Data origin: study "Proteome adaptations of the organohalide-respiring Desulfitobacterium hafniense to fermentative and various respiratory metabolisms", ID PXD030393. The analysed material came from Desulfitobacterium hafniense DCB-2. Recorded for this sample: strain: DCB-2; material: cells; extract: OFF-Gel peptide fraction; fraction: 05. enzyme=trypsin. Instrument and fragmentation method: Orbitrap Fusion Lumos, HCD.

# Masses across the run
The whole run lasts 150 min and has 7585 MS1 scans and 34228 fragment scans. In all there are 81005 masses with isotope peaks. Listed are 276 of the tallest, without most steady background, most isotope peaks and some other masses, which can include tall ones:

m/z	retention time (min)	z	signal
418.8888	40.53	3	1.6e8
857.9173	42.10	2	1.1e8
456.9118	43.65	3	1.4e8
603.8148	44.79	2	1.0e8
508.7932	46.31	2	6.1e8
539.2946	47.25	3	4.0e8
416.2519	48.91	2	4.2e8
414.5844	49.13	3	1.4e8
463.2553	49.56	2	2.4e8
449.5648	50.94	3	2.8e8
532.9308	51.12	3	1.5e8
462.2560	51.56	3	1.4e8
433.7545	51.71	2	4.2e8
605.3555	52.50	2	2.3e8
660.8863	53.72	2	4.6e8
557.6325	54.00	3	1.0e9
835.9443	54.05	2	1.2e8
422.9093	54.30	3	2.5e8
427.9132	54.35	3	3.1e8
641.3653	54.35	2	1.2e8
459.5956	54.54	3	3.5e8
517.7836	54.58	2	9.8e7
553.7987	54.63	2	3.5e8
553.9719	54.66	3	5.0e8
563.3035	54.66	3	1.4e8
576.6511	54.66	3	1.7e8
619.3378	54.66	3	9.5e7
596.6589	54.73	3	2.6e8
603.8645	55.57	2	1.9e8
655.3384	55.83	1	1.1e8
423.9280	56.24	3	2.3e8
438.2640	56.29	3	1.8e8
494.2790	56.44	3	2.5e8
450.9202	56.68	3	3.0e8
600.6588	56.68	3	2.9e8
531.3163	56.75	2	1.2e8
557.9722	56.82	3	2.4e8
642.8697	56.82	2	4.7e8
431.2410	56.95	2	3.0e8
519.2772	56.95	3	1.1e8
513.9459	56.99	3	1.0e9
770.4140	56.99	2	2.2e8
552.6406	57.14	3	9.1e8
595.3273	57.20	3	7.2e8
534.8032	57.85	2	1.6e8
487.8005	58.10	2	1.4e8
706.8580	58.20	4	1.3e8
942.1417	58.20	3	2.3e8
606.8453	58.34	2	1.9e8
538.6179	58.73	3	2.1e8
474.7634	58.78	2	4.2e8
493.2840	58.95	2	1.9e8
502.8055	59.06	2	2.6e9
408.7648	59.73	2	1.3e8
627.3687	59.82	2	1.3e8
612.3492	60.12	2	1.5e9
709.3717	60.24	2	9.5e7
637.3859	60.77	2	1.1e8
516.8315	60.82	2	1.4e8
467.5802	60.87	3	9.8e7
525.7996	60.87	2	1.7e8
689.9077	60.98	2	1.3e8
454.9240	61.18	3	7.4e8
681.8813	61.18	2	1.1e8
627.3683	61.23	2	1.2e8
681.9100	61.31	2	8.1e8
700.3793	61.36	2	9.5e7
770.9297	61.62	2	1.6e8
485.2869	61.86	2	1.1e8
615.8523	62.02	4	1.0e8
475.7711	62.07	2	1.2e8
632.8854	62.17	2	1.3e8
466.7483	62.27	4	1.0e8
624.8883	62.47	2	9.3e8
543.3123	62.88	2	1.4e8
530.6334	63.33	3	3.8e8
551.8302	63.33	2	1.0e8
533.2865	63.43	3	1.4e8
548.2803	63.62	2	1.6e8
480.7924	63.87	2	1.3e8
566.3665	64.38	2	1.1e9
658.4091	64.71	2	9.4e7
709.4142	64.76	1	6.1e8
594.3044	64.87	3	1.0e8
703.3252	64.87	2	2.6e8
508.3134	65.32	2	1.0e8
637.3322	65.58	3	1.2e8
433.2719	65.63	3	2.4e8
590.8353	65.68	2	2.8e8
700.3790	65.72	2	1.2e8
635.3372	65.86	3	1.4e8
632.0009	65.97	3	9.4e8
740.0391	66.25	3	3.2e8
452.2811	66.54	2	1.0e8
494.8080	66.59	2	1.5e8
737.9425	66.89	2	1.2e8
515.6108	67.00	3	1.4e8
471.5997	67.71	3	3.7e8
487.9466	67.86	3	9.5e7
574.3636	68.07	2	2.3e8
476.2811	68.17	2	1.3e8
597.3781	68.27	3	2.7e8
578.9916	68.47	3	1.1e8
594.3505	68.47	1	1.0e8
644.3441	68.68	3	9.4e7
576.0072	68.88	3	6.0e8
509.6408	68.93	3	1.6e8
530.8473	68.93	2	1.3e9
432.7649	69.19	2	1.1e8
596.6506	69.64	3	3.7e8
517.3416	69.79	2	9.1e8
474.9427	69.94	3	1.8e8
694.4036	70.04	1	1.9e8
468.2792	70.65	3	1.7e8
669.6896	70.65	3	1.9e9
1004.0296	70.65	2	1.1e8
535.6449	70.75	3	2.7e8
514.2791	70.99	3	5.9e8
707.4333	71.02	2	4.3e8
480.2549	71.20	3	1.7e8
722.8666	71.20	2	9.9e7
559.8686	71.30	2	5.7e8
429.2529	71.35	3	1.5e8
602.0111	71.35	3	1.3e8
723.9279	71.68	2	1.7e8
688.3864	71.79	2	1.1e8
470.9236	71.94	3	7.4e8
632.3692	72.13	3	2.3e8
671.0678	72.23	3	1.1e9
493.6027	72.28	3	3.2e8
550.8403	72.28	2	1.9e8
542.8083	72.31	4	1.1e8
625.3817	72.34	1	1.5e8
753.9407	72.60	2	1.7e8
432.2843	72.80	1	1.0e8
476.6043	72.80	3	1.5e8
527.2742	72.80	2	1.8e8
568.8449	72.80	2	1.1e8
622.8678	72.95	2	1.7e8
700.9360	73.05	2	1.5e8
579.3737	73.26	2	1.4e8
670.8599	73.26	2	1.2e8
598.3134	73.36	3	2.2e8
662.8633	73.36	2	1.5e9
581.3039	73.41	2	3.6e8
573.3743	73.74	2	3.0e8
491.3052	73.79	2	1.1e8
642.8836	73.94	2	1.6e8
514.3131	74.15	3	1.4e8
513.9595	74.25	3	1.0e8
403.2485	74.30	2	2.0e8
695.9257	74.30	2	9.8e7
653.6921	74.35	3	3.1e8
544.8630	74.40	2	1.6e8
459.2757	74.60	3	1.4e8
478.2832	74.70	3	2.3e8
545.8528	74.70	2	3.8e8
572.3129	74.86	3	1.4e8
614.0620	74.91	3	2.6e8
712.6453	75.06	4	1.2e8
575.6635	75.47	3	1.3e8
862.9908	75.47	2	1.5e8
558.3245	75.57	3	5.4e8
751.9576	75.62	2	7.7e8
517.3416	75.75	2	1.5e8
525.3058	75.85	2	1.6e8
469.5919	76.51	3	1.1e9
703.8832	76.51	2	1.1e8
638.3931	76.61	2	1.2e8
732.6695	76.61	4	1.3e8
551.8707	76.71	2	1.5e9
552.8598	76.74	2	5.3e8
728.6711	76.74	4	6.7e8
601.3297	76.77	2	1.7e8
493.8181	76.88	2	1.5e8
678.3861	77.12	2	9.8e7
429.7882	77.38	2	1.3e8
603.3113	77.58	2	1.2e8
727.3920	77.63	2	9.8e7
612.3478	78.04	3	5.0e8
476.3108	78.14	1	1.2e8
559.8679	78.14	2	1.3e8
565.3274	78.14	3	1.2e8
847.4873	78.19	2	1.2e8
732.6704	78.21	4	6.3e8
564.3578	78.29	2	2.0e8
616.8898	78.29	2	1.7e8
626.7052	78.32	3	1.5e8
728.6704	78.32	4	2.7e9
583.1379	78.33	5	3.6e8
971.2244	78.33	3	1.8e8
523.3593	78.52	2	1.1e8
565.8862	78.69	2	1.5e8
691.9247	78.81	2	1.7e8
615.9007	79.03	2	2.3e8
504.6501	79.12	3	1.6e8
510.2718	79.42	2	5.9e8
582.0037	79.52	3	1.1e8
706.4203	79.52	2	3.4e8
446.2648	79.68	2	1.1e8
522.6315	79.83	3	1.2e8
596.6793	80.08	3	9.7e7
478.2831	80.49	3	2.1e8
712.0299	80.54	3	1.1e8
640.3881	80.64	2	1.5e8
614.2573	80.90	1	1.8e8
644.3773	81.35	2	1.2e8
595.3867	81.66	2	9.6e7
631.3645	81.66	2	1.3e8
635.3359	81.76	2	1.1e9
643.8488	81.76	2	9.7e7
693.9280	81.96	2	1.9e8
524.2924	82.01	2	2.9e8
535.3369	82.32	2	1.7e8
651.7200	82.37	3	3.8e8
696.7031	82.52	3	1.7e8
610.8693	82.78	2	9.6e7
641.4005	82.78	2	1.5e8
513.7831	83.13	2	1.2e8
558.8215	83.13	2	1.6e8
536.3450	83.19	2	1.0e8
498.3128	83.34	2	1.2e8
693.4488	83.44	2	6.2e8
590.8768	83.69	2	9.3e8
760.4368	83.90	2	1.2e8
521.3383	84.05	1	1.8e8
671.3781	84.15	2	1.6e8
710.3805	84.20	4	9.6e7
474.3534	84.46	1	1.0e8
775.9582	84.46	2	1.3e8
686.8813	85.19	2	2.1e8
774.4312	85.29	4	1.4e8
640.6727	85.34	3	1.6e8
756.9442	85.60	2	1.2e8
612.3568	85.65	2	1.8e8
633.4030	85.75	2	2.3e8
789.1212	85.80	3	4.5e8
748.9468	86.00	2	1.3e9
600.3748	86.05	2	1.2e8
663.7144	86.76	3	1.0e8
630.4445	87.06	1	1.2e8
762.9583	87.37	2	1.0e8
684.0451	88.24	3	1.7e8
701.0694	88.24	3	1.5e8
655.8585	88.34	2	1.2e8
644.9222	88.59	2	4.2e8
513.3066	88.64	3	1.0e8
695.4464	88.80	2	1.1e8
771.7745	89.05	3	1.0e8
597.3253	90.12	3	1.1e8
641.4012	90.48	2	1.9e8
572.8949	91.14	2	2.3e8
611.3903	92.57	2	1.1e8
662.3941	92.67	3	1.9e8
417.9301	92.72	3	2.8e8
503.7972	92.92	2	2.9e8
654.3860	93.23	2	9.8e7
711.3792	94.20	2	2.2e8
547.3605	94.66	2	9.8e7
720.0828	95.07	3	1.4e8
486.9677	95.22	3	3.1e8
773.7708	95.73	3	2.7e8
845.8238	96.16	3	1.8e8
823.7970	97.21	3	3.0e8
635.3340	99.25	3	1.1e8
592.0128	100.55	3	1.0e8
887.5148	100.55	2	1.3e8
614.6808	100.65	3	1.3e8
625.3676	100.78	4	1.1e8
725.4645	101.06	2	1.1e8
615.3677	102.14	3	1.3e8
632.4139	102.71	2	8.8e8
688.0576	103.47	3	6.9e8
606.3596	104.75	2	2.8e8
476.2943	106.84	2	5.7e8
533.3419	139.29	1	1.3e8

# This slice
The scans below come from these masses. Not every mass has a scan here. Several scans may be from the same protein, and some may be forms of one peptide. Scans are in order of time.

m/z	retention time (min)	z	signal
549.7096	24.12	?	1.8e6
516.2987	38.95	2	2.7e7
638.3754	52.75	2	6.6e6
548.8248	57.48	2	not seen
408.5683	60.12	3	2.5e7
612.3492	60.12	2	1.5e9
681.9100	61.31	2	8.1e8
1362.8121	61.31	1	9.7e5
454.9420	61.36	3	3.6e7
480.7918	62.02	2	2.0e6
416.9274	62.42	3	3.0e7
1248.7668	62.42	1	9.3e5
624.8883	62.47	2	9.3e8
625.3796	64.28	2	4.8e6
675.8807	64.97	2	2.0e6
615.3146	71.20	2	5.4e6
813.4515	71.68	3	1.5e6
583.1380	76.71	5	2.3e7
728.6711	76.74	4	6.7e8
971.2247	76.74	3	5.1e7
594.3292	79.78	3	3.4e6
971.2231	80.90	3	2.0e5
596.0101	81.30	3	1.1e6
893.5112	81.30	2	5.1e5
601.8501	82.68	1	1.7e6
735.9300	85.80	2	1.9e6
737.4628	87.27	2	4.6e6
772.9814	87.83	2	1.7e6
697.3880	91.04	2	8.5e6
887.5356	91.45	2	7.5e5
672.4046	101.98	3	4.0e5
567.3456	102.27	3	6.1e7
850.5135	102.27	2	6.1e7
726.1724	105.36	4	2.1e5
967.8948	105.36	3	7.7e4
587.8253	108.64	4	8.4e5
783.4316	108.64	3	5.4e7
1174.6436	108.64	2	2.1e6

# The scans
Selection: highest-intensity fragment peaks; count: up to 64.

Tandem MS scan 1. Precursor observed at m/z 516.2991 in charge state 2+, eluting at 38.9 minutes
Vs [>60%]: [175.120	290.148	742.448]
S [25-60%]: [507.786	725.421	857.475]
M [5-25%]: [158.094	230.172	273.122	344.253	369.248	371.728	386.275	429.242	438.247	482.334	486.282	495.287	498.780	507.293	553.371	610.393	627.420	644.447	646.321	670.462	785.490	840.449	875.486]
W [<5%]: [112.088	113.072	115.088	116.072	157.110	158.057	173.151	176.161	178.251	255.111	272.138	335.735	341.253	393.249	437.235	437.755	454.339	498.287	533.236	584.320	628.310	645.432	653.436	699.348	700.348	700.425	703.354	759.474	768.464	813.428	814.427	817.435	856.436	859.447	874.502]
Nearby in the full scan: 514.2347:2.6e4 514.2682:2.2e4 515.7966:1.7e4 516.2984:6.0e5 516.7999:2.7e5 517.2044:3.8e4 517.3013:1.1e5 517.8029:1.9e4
Sequence: (+229.16)-RLAGDDR, secure, 98%
From: Putative cell wall binding repeat 2-containing protein (Dhaf_4483, B8FWI6)
Ion assignments:
112.088	Imm-R-NH3
157.110	y1-H2O
158.094	y1-NH3
175.120	y1
230.172	tag ion
272.138	y2-H2O
273.122	y2-NH3
290.148	y2
371.728	b5²⁺
386.275	b1
429.242	b6²⁺
482.334	b2-NH3
507.293	prec-H2O²⁺
507.786	prec-NH3²⁺
533.236	y5
553.371	b3-NH3
610.393	b4-NH3
627.420	b4
628.310	y6-H2O
646.321	y6
725.421	b5-NH3
742.448	b5
840.449	b6-NH3
857.475	b6

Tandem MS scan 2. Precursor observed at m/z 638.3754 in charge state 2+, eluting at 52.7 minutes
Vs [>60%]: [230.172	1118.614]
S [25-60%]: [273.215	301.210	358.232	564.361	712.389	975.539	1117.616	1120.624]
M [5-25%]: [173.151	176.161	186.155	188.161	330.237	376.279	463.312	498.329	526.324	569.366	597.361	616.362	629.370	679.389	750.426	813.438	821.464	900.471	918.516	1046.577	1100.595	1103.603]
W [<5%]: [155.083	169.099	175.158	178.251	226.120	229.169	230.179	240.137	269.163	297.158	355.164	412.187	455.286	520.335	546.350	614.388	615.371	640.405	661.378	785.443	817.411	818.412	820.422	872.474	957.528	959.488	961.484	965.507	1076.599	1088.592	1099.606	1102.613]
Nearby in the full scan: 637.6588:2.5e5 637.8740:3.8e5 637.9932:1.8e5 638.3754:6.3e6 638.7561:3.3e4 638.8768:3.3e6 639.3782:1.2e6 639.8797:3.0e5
Sequence: (+229.16)-AGPAADTSK(+229.16), secure, 99%
From: Putative cell wall binding repeat 2-containing protein (Dhaf_4483, B8FWI6)
Ion assignments:
155.083	internal GP
169.099	internal PA
226.120	internal GPA
230.172	tag ion
240.137	internal PAA
273.215	a1
297.158	internal GPAA
301.210	b1
330.237	a2
355.164	internal PAAD
358.232	b2
376.279	y1
455.286	b3
463.312	y2
498.329	a4
526.324	b4
546.350	y3-H2O
564.361	y3
569.366	a5
597.361	b5
629.370	prec-H2O²⁺
661.378	y4-H2O
679.389	y4
712.389	b6
750.426	y5
785.443	a7
813.438	b7
821.464	y6
872.474	a8
900.471	b8
918.516	y7
957.528	y8-H2O
975.539	y8

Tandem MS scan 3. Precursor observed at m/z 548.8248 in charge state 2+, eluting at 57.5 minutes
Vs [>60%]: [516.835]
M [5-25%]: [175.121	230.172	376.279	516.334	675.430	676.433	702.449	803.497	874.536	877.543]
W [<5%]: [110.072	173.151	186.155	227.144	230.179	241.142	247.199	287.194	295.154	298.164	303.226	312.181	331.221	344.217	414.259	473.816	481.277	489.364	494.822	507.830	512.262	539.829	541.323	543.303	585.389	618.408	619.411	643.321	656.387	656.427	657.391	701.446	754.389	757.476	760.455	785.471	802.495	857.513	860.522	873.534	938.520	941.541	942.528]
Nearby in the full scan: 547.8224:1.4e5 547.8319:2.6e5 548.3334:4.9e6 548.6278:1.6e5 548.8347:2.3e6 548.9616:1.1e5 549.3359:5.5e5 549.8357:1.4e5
Sequence: (+229.16)-ILEAEHR, probable, 90%
From: Phosphoribosylglycinamide formyltransferase (purN, B8FP04)
Ion assignments:
110.072	Imm-H
175.121	y1
230.172	tag ion
295.154	y2-NH3
312.181	y2
512.262	y4
585.389	b3
656.427	b4
754.389	y6
757.476	a5
785.471	b5

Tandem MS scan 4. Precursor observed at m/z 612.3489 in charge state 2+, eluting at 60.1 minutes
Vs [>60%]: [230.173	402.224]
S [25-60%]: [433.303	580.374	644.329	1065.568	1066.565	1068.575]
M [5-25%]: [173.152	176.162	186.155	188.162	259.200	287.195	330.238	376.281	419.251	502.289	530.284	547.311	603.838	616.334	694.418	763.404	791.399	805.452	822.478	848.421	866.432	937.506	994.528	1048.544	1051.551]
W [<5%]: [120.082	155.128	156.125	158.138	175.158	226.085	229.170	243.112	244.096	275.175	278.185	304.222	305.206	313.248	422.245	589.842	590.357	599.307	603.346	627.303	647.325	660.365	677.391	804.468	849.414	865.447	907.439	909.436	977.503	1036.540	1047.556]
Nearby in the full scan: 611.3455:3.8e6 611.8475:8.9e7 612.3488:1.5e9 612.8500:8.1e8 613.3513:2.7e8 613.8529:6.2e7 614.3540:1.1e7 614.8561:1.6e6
Sequence: (+229.16)-GDQNFGK(+229.16), secure, 99%
From: Putative cell wall binding repeat 2-containing protein (Dhaf_4483, B8FWI6)
Ion assignments:
120.082	Imm-F
230.173	tag ion
243.112	internal QN
244.096	internal DQ
259.200	a1
287.195	b1
376.281	y1
402.224	b2
433.303	y2
502.289	a3
530.284	b3
580.374	y3
603.346	prec-H2O²⁺
603.838	prec-NH3²⁺
616.334	a4
627.303	b4-NH3
644.329	b4
677.391	y4-NH3
694.418	y4
763.404	a5
791.399	b5
805.452	y5-NH3
822.478	y5
848.421	b6
937.506	y6

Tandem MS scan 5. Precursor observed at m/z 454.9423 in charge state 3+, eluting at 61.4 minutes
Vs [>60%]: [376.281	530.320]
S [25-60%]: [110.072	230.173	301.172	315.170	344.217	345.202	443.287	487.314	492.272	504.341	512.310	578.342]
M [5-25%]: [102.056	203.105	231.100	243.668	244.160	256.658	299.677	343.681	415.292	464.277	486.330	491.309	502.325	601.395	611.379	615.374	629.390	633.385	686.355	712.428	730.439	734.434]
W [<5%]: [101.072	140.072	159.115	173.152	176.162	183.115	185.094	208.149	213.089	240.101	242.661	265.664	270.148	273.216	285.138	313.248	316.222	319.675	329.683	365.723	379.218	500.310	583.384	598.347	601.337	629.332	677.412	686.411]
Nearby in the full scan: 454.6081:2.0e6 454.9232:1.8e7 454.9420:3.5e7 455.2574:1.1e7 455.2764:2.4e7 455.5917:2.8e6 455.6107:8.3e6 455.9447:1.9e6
Sequence: (+229.16)-NVSVTEQK(+229.16), secure, 99%
From: Putative cell wall binding repeat 2-containing protein (Dhaf_4483, B8FWI6)
Ion assignments:
101.072	Imm-Q
102.056	Imm-E
203.105	internal TE-CO
213.089	internal TE-H2O
230.173	tag ion
231.100	internal TE
244.160	y2-NH3²⁺
316.222	a1
344.217	b1
376.281	y1
415.292	a2
443.287	b2
486.330	y2-H2O
487.314	y2-NH3
502.325	a3
504.341	y2
512.310	b3-H2O
530.320	b3
601.395	a4
611.379	b4-H2O
615.374	y3-H2O
629.390	b4
633.385	y3
712.428	b5-H2O
730.439	b5
734.434	y4

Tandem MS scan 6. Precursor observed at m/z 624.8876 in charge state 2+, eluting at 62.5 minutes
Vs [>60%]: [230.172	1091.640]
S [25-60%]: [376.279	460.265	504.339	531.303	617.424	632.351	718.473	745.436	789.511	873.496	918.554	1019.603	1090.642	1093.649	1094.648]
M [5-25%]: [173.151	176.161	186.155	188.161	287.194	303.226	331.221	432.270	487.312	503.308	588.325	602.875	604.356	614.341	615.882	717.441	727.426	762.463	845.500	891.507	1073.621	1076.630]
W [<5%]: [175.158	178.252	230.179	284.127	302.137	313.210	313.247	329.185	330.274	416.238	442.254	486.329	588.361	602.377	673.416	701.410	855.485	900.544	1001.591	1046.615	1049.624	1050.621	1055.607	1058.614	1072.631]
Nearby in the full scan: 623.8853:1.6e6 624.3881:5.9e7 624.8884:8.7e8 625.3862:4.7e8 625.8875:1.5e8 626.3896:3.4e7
Sequence: (+229.16)-TEATLQK(+229.16), secure, 99%
From: Putative cell wall binding repeat 2-containing protein (Dhaf_4483, B8FWI6)
Ion assignments:
230.172	tag ion
284.127	internal EAT-H2O
302.137	internal EAT
303.226	a1
331.221	b1
376.279	y1
432.270	a2
442.254	b2-H2O
460.265	b2
486.329	y2-H2O
487.312	y2-NH3
503.308	a3
504.339	y2
531.303	b3
604.356	a4
614.341	b4-H2O
615.882	prec-H2O²⁺
617.424	y3
632.351	b4
717.441	a5
718.473	y4
727.426	b5-H2O
745.436	b5
789.511	y5
845.500	a6
855.485	b6-H2O
873.496	b6
900.544	y6-H2O
918.554	y6

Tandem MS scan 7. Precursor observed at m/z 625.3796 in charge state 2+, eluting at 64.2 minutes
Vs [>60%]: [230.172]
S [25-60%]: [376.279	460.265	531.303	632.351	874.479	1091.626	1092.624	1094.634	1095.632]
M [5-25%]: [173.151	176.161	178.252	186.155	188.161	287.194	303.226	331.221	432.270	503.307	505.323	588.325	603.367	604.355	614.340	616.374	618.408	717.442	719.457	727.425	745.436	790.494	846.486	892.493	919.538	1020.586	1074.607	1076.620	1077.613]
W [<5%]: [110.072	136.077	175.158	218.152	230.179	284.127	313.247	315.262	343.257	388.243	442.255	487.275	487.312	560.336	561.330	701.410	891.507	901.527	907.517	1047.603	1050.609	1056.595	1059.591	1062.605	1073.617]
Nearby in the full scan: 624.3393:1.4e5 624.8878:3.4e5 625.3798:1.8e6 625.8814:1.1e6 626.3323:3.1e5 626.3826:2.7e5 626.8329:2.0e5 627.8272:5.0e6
Relative to scan 6, this peptide measures about 0.98 Da heavier. Recurring here: scan 6's b1, b2, b3, b4, b5 and y1. Moved by the same mass: that scan's b6 to 874.479, y2 to 505.323, y3 to 618.408, y4 to 719.457, y5 to 790.494.
Sequence: (+229.16)-TEATLQ(+0.98)K(+229.16), secure, 99%
From: Putative cell wall binding repeat 2-containing protein (Dhaf_4483, B8FWI6)
Ion assignments:
230.172	tag ion
303.226	a1
331.221	b1
376.279	y1
432.270	a2
442.255	b2-H2O
460.265	b2
487.312	y2-H2O
503.307	a3
505.323	y2
531.303	b3
604.355	a4
614.340	b4-H2O
616.374	prec-H2O²⁺
618.408	y3
632.351	b4
717.442	a5
719.457	y4
727.425	b5-H2O
745.436	b5
790.494	y5
846.486	a6
874.479	b6
901.527	y6-H2O
919.538	y6

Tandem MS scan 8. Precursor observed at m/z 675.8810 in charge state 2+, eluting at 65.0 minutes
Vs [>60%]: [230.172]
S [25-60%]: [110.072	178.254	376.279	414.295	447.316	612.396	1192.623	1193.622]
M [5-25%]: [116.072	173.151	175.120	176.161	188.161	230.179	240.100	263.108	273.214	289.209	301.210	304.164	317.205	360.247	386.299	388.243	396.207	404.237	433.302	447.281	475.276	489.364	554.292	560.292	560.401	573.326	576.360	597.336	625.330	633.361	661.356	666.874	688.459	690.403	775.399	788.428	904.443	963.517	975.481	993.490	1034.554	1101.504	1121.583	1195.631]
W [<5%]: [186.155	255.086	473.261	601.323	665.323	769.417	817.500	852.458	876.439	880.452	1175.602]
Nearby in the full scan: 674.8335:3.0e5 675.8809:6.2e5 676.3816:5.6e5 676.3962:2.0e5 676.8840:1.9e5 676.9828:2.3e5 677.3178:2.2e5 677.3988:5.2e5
Sequence: (+229.16)-SASWNEAK(+229.16), secure, 99%
From: Putative cell wall binding repeat 2-containing protein (Dhaf_4483, B8FWI6)
Ion assignments:
230.172	tag ion
289.209	a1
317.205	b1
360.247	a2
376.279	y1
388.243	b2
447.281	a3
447.316	y2
473.261	y6-H2O²⁺
475.276	b3
576.360	y3
633.361	a4
661.356	b4
666.874	prec-H2O²⁺
690.403	y4
775.399	b5
904.443	b6
963.517	y6
975.481	b7
1034.554	y7

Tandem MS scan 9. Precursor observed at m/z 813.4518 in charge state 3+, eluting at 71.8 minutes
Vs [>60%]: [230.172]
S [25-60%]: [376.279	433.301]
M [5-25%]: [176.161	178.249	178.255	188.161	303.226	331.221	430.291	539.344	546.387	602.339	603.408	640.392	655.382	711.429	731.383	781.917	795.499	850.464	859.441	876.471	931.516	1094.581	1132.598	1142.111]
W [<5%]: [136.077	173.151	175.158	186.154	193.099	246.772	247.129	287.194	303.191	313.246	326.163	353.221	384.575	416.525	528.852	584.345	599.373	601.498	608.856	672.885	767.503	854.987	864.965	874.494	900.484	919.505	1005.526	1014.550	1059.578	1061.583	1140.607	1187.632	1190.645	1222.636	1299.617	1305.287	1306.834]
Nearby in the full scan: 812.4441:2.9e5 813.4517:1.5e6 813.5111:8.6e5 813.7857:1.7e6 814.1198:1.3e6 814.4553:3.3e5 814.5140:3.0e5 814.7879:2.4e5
Sequence: (+229.16)-TVGDEQK(+229.16)QYGYATYK(+229.16), secure, 99%
From: Putative cell wall binding repeat 2-containing protein (Dhaf_4483, B8FWI6)
Ion assignments:
136.077	Imm-Y
230.172	tag ion
303.226	a1
331.221	b1
376.279	y1
430.291	b2
539.344	y2
602.339	b4
608.856	b7²⁺
640.392	y3
672.885	b8²⁺
711.429	y4
731.383	b5
859.441	b6
874.494	y5
931.516	y6
1094.581	y7
1222.636	y8

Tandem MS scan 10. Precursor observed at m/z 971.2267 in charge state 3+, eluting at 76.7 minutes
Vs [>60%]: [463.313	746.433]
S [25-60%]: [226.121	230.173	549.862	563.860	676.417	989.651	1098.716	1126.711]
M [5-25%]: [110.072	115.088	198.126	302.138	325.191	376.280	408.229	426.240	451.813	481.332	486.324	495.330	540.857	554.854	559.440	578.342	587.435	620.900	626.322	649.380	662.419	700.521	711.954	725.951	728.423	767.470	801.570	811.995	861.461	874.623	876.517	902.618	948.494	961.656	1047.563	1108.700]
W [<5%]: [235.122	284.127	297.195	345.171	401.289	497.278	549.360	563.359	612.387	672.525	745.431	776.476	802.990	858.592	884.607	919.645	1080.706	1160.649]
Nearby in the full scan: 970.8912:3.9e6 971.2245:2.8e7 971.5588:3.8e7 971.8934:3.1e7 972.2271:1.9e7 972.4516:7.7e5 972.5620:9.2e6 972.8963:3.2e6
Sequence: (+229.16)-K(+229.16)LTTSHPQVTAELVSDPADSK(+229.16), secure, 99%
From: Putative cell wall binding repeat 2-containing protein (Dhaf_4483, B8FWI6)
Ion assignments:
110.072	Imm-H
198.126	internal PQ-CO
226.121	internal PQ
230.173	tag ion
235.122	internal HP
284.127	internal DPA
302.138	internal TAE
325.191	y4²⁺
376.280	y1
401.289	b3²⁺
426.240	internal PQVT
451.813	b4²⁺
463.313	y2
486.324	b5-H2O²⁺
495.330	b5²⁺
497.278	internal PQVTA
554.854	b6-H2O²⁺
559.440	a1
563.860	b6²⁺
578.342	y3
587.435	b1
612.387	b7²⁺
626.322	internal PQVTAE
649.380	y4
672.525	a2
676.417	b8²⁺
700.521	b2
725.951	b9²⁺
728.423	y5-H2O
746.433	y5
767.470	b10-H2O²⁺
776.476	b10²⁺
801.570	b3
802.990	b11-H2O²⁺
811.995	b11²⁺
861.461	y6
874.623	a4
876.517	b12²⁺
884.607	b4-H2O
902.618	b4
948.494	y7
961.656	a5
989.651	b5
1047.563	y8
1098.716	a6
1108.700	b6-H2O
1126.711	b6
1160.649	y9

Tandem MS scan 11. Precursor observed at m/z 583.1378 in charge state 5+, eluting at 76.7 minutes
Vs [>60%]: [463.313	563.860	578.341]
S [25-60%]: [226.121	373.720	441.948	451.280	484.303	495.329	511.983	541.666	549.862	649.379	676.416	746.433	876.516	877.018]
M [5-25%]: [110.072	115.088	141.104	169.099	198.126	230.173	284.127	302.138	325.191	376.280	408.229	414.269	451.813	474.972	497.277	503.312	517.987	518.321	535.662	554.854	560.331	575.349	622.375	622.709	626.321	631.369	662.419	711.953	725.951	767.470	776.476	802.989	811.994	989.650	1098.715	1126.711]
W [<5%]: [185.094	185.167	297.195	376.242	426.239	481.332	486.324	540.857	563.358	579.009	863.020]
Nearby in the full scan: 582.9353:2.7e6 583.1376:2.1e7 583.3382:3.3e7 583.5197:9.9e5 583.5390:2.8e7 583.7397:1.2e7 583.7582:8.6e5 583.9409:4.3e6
Same neutral mass as scan 10, at another charge and at about the same time. Shared peaks include scan 10's b11²⁺, b12²⁺, y1, y2, y3, y4, y4²⁺ and y5.
Sequence: (+229.16)-K(+229.16)LTTSHPQVTAELVSDPADSK(+229.16), secure, 99%
From: Putative cell wall binding repeat 2-containing protein (Dhaf_4483, B8FWI6)
Ion assignments:
110.072	Imm-H
141.104	internal PA-CO
169.099	internal PA
198.126	internal PQ-CO
226.121	internal PQ
230.173	tag ion
284.127	internal DPA
302.138	internal TAE
325.191	y4²⁺
373.720	y5²⁺
376.242	b6³⁺
376.280	y1
426.239	internal PQVT
451.280	b8³⁺
451.813	b4²⁺
463.313	y2
484.303	b9³⁺
486.324	b5-H2O²⁺
495.329	b5²⁺
497.277	internal PQVTA
517.987	b10³⁺
518.321	b10³⁺ isotope
541.666	b11³⁺
554.854	b6-H2O²⁺
560.331	y3-H2O
563.860	b6²⁺
578.341	y3
622.375	b13³⁺
622.709	b13³⁺ isotope
626.321	internal PQVTAE
631.369	y4-H2O
649.379	y4
676.416	b8²⁺
725.951	b9²⁺
746.433	y5
767.470	b10-H2O²⁺
776.476	b10²⁺
802.989	b11-H2O²⁺
811.994	b11²⁺
876.516	b12²⁺
877.018	b12²⁺ isotope
989.650	b5
1098.715	a6
1126.711	b6

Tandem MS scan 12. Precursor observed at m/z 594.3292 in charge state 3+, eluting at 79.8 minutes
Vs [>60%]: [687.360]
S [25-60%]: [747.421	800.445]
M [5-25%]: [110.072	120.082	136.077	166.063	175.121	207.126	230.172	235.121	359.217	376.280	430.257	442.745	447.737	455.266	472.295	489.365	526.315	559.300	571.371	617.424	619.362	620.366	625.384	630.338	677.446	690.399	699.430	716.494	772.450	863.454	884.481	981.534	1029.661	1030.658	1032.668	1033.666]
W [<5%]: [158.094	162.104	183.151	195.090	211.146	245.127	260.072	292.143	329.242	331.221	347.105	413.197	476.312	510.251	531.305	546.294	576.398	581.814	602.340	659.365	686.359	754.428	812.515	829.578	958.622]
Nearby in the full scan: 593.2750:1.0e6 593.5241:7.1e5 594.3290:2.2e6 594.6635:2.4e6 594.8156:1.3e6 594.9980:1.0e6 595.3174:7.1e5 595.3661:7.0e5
Sequence: (+229.16)-AEEAGIPHGAFPLSR, secure, 99%
From: Phosphoribosylglycinamide formyltransferase (purN, B8FP04)
Ion assignments:
110.072	Imm-H
120.082	Imm-F
158.094	y1-NH3
175.121	y1
183.151	internal IP-CO
195.090	internal HG
207.126	internal PH-CO
211.146	internal IP
230.172	tag ion
235.121	internal PH
245.127	y2-NH3
292.143	internal PHG
413.197	internal HGAF
430.257	b2
442.745	y8²⁺
455.266	y4-NH3
472.295	y4
510.251	internal PHGAF
531.305	a3
546.294	b9²⁺
559.300	b3
581.814	b10²⁺
602.340	y5-NH3
619.362	y5
630.338	b4
659.365	a5
687.360	b5
690.399	y6
747.421	y7
772.450	a6
800.445	b6
884.481	y8
981.534	y9

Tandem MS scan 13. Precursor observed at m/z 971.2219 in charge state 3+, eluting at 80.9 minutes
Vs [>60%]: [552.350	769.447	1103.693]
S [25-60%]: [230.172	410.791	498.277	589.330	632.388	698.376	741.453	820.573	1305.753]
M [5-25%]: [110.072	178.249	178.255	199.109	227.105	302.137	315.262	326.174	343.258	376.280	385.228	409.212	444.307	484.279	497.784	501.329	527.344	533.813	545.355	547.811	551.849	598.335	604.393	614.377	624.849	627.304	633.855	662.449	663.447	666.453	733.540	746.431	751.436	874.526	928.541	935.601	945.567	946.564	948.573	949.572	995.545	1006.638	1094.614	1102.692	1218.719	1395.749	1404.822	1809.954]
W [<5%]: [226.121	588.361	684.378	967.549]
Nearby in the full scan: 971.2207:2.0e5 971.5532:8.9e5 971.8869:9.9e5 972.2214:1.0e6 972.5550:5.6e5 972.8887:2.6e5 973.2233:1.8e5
Sequence: (+229.16)-LTTSHPQVTAELVSDPADSK(+229.16)K(+229.16), secure, 99%
From: Putative cell wall binding repeat 2-containing protein (Dhaf_4483, B8FWI6)
Ion assignments:
110.072	Imm-H
226.121	internal PQ
230.172	tag ion
302.137	internal TAE
315.262	a1
343.258	b1
376.280	y1
385.228	b5²⁺
410.791	y3²⁺
444.307	b2
497.784	b7²⁺
527.344	b3-H2O
545.355	b3
552.350	y6²⁺
589.330	b9-NH3²⁺
604.393	a4
614.377	b4-H2O
624.849	b10-NH3²⁺
632.388	b4
733.540	y2
741.453	a5
751.436	b5-H2O
769.447	b5
820.573	y3
935.601	y4
1006.638	y5
1103.693	y6
1218.719	y7
1305.753	y8
1404.822	y9

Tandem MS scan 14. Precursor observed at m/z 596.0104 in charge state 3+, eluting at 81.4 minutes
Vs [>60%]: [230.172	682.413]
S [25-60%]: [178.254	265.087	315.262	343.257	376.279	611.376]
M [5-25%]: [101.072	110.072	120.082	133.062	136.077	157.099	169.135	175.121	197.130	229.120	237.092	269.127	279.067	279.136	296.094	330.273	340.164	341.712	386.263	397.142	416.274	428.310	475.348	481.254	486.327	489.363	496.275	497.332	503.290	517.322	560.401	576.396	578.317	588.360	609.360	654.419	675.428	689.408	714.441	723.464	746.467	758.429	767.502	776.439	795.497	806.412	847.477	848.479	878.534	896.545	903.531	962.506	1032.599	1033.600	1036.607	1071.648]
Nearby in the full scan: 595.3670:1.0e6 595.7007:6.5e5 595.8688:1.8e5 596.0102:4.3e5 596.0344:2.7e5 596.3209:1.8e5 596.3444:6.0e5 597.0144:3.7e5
Sequence: (+229.16)-SVTATSADTFTVK(+229.16), secure, 99%
From: Putative cell wall binding repeat 2-containing protein (Dhaf_4483, B8FWI6)
Ion assignments:
120.082	Imm-F
230.172	tag ion
376.279	y1
416.274	b2
475.348	y2
517.322	b3
576.396	y3
588.360	b4
689.408	b5
723.464	y4
758.429	b6-H2O
776.439	b6
847.477	b7
962.506	b8

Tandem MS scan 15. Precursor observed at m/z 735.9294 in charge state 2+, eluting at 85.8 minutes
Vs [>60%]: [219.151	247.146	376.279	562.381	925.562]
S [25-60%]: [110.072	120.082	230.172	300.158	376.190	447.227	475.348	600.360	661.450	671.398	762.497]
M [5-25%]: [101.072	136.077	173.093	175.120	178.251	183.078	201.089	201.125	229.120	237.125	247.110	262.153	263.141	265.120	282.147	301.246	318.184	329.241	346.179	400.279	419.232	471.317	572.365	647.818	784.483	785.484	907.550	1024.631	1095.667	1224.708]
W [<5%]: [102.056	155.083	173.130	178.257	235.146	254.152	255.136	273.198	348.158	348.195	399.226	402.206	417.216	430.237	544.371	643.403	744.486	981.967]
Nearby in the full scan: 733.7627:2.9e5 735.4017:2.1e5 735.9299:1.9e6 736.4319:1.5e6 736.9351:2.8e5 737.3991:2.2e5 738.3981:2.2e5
Sequence: FVEAVYTVSVK(+229.16), secure, 99%
From: Putative cell wall binding repeat 2-containing protein (Dhaf_4483, B8FWI6)
Ion assignments:
102.056	Imm-E
120.082	Imm-F
136.077	Imm-Y
173.093	internal EA-CO
173.130	internal TV-CO
183.078	internal EA-H2O
201.089	internal EA
201.125	internal TV
219.151	a2
229.120	internal VE
230.172	tag ion
235.146	internal VY-CO
237.125	internal YT-CO
247.110	internal YT-H2O
247.146	b2
263.141	internal VY
265.120	internal YT
282.147	internal VEA-H2O
300.158	internal VEA
348.195	a3
376.190	b3
376.279	y1
399.226	internal VEAV
419.232	a4
447.227	b4
475.348	y2
544.371	y3-H2O
562.381	y3
661.450	y4
744.486	y5-H2O
762.497	y5
907.550	y6-H2O
925.562	y6
1024.631	y7
1095.667	y8
1224.708	y9

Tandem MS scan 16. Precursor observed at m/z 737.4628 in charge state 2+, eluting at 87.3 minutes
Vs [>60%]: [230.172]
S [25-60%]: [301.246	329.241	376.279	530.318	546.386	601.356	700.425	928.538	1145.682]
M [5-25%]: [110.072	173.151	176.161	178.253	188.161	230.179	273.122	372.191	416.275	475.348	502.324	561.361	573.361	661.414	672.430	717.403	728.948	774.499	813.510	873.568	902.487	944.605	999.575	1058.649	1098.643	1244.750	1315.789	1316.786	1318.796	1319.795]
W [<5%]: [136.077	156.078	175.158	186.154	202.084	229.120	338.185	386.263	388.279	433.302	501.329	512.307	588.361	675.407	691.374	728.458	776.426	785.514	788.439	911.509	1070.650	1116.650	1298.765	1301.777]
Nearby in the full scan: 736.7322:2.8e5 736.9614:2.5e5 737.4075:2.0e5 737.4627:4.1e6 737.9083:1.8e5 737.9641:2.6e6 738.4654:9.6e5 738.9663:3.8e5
Sequence: (+229.16)-VSNAVIDAVK(+229.16), secure, 99%
From: Putative cell wall binding repeat 2-containing protein (Dhaf_4483, B8FWI6)
Ion assignments:
202.084	internal SN
229.120	internal ID
230.172	tag ion
273.122	internal SNA
301.246	a1
329.241	b1
372.191	internal SNAV
376.279	y1
388.279	a2
416.275	b2
475.348	y2
502.324	a3
512.307	b3-H2O
530.318	b3
546.386	y3
573.361	a4
601.356	b4
661.414	y4
672.430	a5
700.425	b5
728.458	prec-H2O²⁺
728.948	prec-NH3²⁺
774.499	y5
785.514	a6
813.510	b6
873.568	y6
911.509	b7-NH3
928.538	b7
944.605	y7
999.575	b8
1058.649	y8
1070.650	a9
1098.643	b9
1145.682	y9

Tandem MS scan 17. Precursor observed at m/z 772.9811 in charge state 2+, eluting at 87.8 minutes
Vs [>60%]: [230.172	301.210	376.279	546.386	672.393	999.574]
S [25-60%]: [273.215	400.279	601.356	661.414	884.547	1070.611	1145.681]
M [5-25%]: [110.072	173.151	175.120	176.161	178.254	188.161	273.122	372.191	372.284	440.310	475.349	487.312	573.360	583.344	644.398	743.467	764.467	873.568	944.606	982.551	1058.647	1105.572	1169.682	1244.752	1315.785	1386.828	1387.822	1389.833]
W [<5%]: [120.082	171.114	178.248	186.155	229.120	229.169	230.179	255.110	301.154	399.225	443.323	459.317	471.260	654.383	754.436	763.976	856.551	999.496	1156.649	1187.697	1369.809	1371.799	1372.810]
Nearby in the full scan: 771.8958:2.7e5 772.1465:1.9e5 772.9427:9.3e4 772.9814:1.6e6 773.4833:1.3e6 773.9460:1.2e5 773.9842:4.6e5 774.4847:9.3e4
Against scan 16, this peptide measures about 71.04 Da heavier. Shared peaks include scan 16's y1, y2, y3, y4, y6, y7, y8 and y9. Shifted by that mass: scan 16's b1 to 400.279 (b2 here), b2 to 487.312 (b3 here), b3 to 601.356 (b4 here), b4 to 672.393 (b5 here), b6 to 884.547 (b7 here).
Sequence: (+229.16)-AVSNAVIDAVK(+229.16), secure, 99%
From: Putative cell wall binding repeat 2-containing protein (Dhaf_4483, B8FWI6)
Ion assignments:
171.114	internal AV
229.120	internal ID
230.172	tag ion
255.110	internal SNA-H2O
273.122	internal SNA
273.215	a1
301.154	internal VSN
301.210	b1
372.191	internal VSNA
372.284	a2
376.279	y1
399.225	internal AVID
400.279	b2
459.317	a3
475.349	y2
487.312	b3
546.386	y3
573.360	a4
583.344	b4-H2O
601.356	b4
644.398	a5
654.383	b5-H2O
661.414	y4
672.393	b5
754.436	b6-NH3
763.976	prec-H2O²⁺
764.467	prec-NH3²⁺
856.551	a7
873.568	y6
884.547	b7
944.606	y7
982.551	b8-NH3
999.574	b8
1058.647	y8
1070.611	b9
1145.681	y9
1169.682	b10
1244.752	y10

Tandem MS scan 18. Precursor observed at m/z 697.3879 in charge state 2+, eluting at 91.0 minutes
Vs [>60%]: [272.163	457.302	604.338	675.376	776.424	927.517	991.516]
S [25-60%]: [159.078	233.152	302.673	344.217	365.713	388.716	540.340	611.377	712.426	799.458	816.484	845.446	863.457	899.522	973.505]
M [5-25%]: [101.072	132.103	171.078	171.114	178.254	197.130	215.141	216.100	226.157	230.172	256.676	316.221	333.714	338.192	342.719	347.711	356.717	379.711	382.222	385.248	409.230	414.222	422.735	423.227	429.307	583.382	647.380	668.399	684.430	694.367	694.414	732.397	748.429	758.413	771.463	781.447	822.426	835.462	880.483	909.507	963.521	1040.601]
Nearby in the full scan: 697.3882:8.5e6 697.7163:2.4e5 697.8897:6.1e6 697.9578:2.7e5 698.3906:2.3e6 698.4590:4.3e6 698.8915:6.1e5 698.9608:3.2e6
Sequence: (+229.16)-NLM(+15.99)ATSQIGTL, secure, 99%
From: Putative cell wall binding repeat 2-containing protein (Dhaf_4483, B8FWI6)
Ion assignments:
101.072	Imm-Q
132.103	y1
159.078	internal GT
171.114	internal IG
215.141	y2-H2O
216.100	internal SQ
230.172	tag ion
233.152	y2
272.163	y3-H2O
316.221	a1
344.217	b1
385.248	y4-H2O
429.307	a2
457.302	b2
540.340	b3-CH4SO
604.338	b3
611.377	b4-CH4SO
647.380	a4
675.376	b4
712.426	b5-CH4SO
748.429	a5
758.413	b5-H2O
776.424	b5
799.458	b6-CH4SO
835.462	a6
845.446	b6-H2O
863.457	b6
927.517	b7-CH4SO
963.521	a7
973.505	b7-H2O
991.516	b7
1040.601	b8-CH4SO

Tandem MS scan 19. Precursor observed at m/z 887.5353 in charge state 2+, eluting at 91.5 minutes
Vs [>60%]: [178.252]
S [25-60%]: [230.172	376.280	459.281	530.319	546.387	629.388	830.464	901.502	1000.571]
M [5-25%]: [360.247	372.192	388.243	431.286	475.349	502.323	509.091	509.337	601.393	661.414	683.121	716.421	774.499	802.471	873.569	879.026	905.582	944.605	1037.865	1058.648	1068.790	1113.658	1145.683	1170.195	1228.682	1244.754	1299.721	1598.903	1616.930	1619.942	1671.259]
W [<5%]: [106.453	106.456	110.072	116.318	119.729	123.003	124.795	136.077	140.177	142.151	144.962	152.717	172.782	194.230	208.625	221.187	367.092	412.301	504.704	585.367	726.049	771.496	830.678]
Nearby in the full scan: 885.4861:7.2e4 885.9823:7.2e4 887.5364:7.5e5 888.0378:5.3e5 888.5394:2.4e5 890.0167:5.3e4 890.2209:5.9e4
Compared with scan 17, this peptide measures about 229.11 Da heavier. Recurring here: that scan's y2, y3, y4, y6, y7, y8, y9 and y10. Shifted by that mass: that scan's b1 to 530.319 (b4 here), b2 to 629.388 (b5 here), b3 to 716.421 (b6 here), b4 to 830.464 (b7 here), b5 to 901.502 (b8 here).
Sequence: (+229.16)-GTAAVSNAVIDAVK(+229.16), secure, 99%
From: Putative cell wall binding repeat 2-containing protein (Dhaf_4483, B8FWI6)
Ion assignments:
230.172	tag ion
360.247	a2
372.192	internal AVSN
376.280	y1
388.243	b2
431.286	a3
459.281	b3
475.349	y2
502.323	a4
530.319	b4
546.387	y3
601.393	a5
629.388	b5
661.414	y4
716.421	b6
774.499	y5
802.471	a7
830.464	b7
873.569	y6
879.026	prec-NH3²⁺
901.502	b8
944.605	y7
1000.571	b9
1058.648	y8
1113.658	b10
1145.683	y9
1228.682	b11
1244.754	y10
1299.721	b12

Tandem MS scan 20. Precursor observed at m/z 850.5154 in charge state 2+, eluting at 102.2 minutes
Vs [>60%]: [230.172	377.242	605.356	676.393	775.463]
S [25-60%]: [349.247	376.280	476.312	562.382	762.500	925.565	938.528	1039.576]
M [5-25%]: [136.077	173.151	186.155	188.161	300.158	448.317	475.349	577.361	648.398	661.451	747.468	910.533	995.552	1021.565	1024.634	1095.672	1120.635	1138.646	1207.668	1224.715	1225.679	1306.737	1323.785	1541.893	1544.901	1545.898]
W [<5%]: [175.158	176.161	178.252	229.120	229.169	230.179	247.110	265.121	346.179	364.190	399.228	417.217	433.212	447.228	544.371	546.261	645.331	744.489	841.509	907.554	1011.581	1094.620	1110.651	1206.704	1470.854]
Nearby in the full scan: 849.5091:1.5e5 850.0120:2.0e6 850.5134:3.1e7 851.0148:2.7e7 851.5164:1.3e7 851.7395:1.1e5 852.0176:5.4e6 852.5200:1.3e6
Relative to scan 15, this peptide measures about 229.17 Da heavier. The peaks in common include that scan's y2, y3, y4, y5, y6, y7, y8 and y9. Shifted by that mass: that scan's b2 to 476.312, b3 to 605.356, b4 to 676.393.
Sequence: (+229.16)-FVEAVYTVSVK(+229.16), secure, 99%
From: Putative cell wall binding repeat 2-containing protein (Dhaf_4483, B8FWI6)
Ion assignments:
136.077	Imm-Y
229.120	internal VE
230.172	tag ion
247.110	internal YT-H2O
265.121	internal YT
300.158	internal VEA
346.179	internal VYT-H2O
349.247	a1
364.190	internal VYT
376.280	y1
377.242	b1
399.228	internal VEAV
448.317	a2
475.349	y2
476.312	b2
544.371	y3-H2O
562.382	y3
577.361	a3
605.356	b3
648.398	a4
661.451	y4
676.393	b4
744.489	y5-H2O
747.468	a5
762.500	y5
775.463	b5
841.509	prec-H2O²⁺
907.554	y6-H2O
910.533	a6
925.565	y6
938.528	b6
1011.581	a7
1021.565	b7-H2O
1024.634	y7
1039.576	b7
1095.672	y8
1110.651	a8
1120.635	b8-H2O
1138.646	b8
1206.704	y9-H2O
1207.668	b9-H2O
1224.715	y9
1225.679	b9
1306.737	b10-H2O
1323.785	y10

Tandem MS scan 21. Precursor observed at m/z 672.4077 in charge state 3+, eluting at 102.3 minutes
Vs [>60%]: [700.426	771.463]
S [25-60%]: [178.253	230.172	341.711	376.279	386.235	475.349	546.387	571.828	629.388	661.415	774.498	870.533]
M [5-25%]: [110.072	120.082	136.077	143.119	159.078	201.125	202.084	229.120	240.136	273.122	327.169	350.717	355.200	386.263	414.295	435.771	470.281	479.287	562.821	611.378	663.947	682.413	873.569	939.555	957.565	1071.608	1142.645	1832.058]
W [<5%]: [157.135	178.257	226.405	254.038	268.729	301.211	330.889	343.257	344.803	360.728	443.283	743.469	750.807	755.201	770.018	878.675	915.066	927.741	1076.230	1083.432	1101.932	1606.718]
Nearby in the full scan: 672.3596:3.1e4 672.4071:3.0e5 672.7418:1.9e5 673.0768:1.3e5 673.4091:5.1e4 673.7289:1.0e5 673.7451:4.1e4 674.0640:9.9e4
Compared with scan 19, the neutral mass is about 241.15 Da heavier. Shared peaks include that scan's y1, y2, y3, y4, y5 and y6. Shifted by that mass: that scan's b2 to 629.388 (b5 here), b3 to 700.426 (b6 here), b4 to 771.463 (b7 here), b5 to 870.533 (b8 here), b6 to 957.565 (b9 here).
Sequence: (+229.16)-ALGGTAAVSNAVIDAVK(+229.16), secure, 99%
From: Putative cell wall binding repeat 2-containing protein (Dhaf_4483, B8FWI6)
Ion assignments:
159.078	internal GT
201.125	internal ID-CO
202.084	internal SN
229.120	internal ID
230.172	tag ion
273.122	internal SNA
301.211	b1
376.279	y1
414.295	b2
475.349	y2
546.387	y3
611.378	b5-H2O
629.388	b5
661.415	y4
682.413	b6-H2O
700.426	b6
743.469	a7
771.463	b7
774.498	y5
870.533	b8
873.569	y6
939.555	b9-H2O
957.565	b9
1071.608	b10
1142.645	b11

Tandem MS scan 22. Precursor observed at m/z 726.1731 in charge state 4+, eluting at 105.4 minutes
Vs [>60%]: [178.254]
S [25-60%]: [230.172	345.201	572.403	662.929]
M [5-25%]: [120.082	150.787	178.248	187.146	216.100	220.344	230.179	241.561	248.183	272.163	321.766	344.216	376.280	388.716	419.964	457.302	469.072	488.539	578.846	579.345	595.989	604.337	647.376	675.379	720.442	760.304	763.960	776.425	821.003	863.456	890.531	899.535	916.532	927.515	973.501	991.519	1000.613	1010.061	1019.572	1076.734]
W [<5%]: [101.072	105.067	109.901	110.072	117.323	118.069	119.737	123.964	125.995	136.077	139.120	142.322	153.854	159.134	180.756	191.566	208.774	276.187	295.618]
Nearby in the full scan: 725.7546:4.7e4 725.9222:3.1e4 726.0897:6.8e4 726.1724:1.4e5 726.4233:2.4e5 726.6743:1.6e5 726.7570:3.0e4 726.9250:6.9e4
Against scan 18, the neutral mass is about 1507.90 Da heavier. The peaks in common include scan 18's b1, b2, b3, b4, b5, b6 and b7.
Sequence: (+229.16)-NLM(+15.99)ATSQIGTLSDFTFK(+229.16)PVK(+229.16), secure, 99%
From: Putative cell wall binding repeat 2-containing protein (Dhaf_4483, B8FWI6)
Ion assignments:
101.072	Imm-Q
120.082	Imm-F
230.172	tag ion
272.163	internal IGT
344.216	b1
376.280	y1
457.302	b2
572.403	y3
604.337	b3
647.376	a4
662.929	y7²⁺
675.379	b4
720.442	y8²⁺
763.960	y9²⁺
776.425	b5
863.456	b6
890.531	y12-H2O²⁺
899.535	y12²⁺
927.515	b7-CH4SO
973.501	b7-H2O
991.519	b7
1076.734	y5

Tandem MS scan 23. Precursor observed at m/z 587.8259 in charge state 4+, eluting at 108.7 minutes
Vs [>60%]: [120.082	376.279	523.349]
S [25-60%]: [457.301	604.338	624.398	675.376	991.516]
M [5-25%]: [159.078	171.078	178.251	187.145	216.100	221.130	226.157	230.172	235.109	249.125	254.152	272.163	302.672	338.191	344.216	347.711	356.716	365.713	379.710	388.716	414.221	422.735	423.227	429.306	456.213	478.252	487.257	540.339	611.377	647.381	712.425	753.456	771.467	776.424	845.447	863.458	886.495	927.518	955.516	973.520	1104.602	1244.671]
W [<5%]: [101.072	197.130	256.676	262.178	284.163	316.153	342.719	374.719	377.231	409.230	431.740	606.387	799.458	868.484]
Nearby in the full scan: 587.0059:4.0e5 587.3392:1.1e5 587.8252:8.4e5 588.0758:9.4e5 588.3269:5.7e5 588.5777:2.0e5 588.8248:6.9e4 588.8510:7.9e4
Compared with scan 22, the neutral mass is about 553.39 Da lighter. Recurring here: that scan's b1, b2, b3, b4, b5, b6, b7 and y1. Moved by the same mass: scan 22's y5 to 523.349 (y2 here).
Sequence: (+229.16)-NLM(+15.99)ATSQIGTLSDFTFK(+229.16), secure, 99%
From: Putative cell wall binding repeat 2-containing protein (Dhaf_4483, B8FWI6)
Ion assignments:
101.072	Imm-Q
120.082	Imm-F
159.078	internal GT
216.100	internal SQ
221.130	internal FT-CO
230.172	tag ion
249.125	internal FT
254.152	internal IGT-H2O
262.178	y2²⁺
272.163	internal IGT
316.153	internal LSD
344.216	b1
376.279	y1
377.231	y4-H2O²⁺
429.306	a2
457.301	b2
523.349	y2
540.339	b3-CH4SO
604.338	b3
606.387	y3-H2O
611.377	b4-CH4SO
624.398	y3
647.381	a4
675.376	b4
712.425	b5-CH4SO
753.456	y4-H2O
771.467	y4
776.424	b5
799.458	b6-CH4SO
845.447	b6-H2O
863.458	b6
868.484	y5-H2O
886.495	y5
927.518	b7-CH4SO
955.516	y6-H2O
973.520	y6
991.516	b7
1104.602	b8

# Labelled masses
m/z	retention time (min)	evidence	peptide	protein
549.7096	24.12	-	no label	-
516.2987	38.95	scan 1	(+229.16)-RLAGDDR	Putative cell wall binding repeat 2-containing protein (B8FWI6)
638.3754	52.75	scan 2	(+229.16)-AGPAADTSK(+229.16)	Putative cell wall binding repeat 2-containing protein (B8FWI6)
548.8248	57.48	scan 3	(+229.16)-ILEAEHR	purN
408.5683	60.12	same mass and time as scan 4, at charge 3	(+229.16)-GDQNFGK(+229.16)	Putative cell wall binding repeat 2-containing protein (B8FWI6)
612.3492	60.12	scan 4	(+229.16)-GDQNFGK(+229.16)	Putative cell wall binding repeat 2-containing protein (B8FWI6)
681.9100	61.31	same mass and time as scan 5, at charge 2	(+229.16)-NVSVTEQK(+229.16)	Putative cell wall binding repeat 2-containing protein (B8FWI6)
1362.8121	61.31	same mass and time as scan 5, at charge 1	(+229.16)-NVSVTEQK(+229.16)	Putative cell wall binding repeat 2-containing protein (B8FWI6)
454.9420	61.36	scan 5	(+229.16)-NVSVTEQK(+229.16)	Putative cell wall binding repeat 2-containing protein (B8FWI6)
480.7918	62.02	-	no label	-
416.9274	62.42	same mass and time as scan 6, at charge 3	(+229.16)-TEATLQK(+229.16)	Putative cell wall binding repeat 2-containing protein (B8FWI6)
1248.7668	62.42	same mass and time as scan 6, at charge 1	(+229.16)-TEATLQK(+229.16)	Putative cell wall binding repeat 2-containing protein (B8FWI6)
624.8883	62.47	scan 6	(+229.16)-TEATLQK(+229.16)	Putative cell wall binding repeat 2-containing protein (B8FWI6)
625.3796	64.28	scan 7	(+229.16)-TEATLQ(+0.98)K(+229.16)	Putative cell wall binding repeat 2-containing protein (B8FWI6)
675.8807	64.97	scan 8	(+229.16)-SASWNEAK(+229.16)	Putative cell wall binding repeat 2-containing protein (B8FWI6)
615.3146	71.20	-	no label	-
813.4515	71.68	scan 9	(+229.16)-TVGDEQK(+229.16)QYGYATYK(+229.16)	Putative cell wall binding repeat 2-containing protein (B8FWI6)
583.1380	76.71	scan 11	(+229.16)-K(+229.16)LTTSHPQVTAELVSDPADSK(+229.16)	Putative cell wall binding repeat 2-containing protein (B8FWI6)
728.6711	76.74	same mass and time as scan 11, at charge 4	(+229.16)-K(+229.16)LTTSHPQVTAELVSDPADSK(+229.16)	Putative cell wall binding repeat 2-containing protein (B8FWI6)
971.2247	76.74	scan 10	(+229.16)-K(+229.16)LTTSHPQVTAELVSDPADSK(+229.16)	Putative cell wall binding repeat 2-containing protein (B8FWI6)
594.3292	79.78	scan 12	(+229.16)-AEEAGIPHGAFPLSR	purN
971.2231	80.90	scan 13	(+229.16)-LTTSHPQVTAELVSDPADSK(+229.16)K(+229.16)	Putative cell wall binding repeat 2-containing protein (B8FWI6)
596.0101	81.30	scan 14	(+229.16)-SVTATSADTFTVK(+229.16)	Putative cell wall binding repeat 2-containing protein (B8FWI6)
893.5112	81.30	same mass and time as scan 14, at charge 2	(+229.16)-SVTATSADTFTVK(+229.16)	Putative cell wall binding repeat 2-containing protein (B8FWI6)
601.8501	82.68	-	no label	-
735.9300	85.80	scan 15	FVEAVYTVSVK(+229.16)	Putative cell wall binding repeat 2-containing protein (B8FWI6)
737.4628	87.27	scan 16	(+229.16)-VSNAVIDAVK(+229.16)	Putative cell wall binding repeat 2-containing protein (B8FWI6)
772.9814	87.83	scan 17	(+229.16)-AVSNAVIDAVK(+229.16)	Putative cell wall binding repeat 2-containing protein (B8FWI6)
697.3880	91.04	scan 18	(+229.16)-NLM(+15.99)ATSQIGTL	Putative cell wall binding repeat 2-containing protein (B8FWI6)
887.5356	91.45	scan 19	(+229.16)-GTAAVSNAVIDAVK(+229.16)	Putative cell wall binding repeat 2-containing protein (B8FWI6)
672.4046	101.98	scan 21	(+229.16)-ALGGTAAVSNAVIDAVK(+229.16)	Putative cell wall binding repeat 2-containing protein (B8FWI6)
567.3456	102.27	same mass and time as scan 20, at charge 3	(+229.16)-FVEAVYTVSVK(+229.16)	Putative cell wall binding repeat 2-containing protein (B8FWI6)
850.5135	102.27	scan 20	(+229.16)-FVEAVYTVSVK(+229.16)	Putative cell wall binding repeat 2-containing protein (B8FWI6)
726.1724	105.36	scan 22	(+229.16)-NLM(+15.99)ATSQIGTLSDFTFK(+229.16)PVK(+229.16)	Putative cell wall binding repeat 2-containing protein (B8FWI6)
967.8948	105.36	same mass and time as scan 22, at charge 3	(+229.16)-NLM(+15.99)ATSQIGTLSDFTFK(+229.16)PVK(+229.16)	Putative cell wall binding repeat 2-containing protein (B8FWI6)
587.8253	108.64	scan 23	(+229.16)-NLM(+15.99)ATSQIGTLSDFTFK(+229.16)	Putative cell wall binding repeat 2-containing protein (B8FWI6)
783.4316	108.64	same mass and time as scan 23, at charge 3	(+229.16)-NLM(+15.99)ATSQIGTLSDFTFK(+229.16)	Putative cell wall binding repeat 2-containing protein (B8FWI6)
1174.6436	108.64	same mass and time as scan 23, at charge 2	(+229.16)-NLM(+15.99)ATSQIGTLSDFTFK(+229.16)	Putative cell wall binding repeat 2-containing protein (B8FWI6)

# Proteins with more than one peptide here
- Scans 1, 2, 4, 5, 6, 7, 8, 9, 10, 11, 13, 14, 15, 16, 17, 18, 19, 20, 21, 22 and 23: 18 peptides of Putative cell wall binding repeat 2-containing protein (Dhaf_4483, B8FWI6). These scans cover residues 213-219, 286-302, 314-326, 328-336, 351-365, 369-379, 389-396, 413-427, 494-513 and 557-584 of its 1135 residues.
- Scans 3 and 12: 2 peptides of Phosphoribosylglycinamide formyltransferase (purN, B8FP04). These scans cover residues 47-61 and 170-176 of its 200 residues.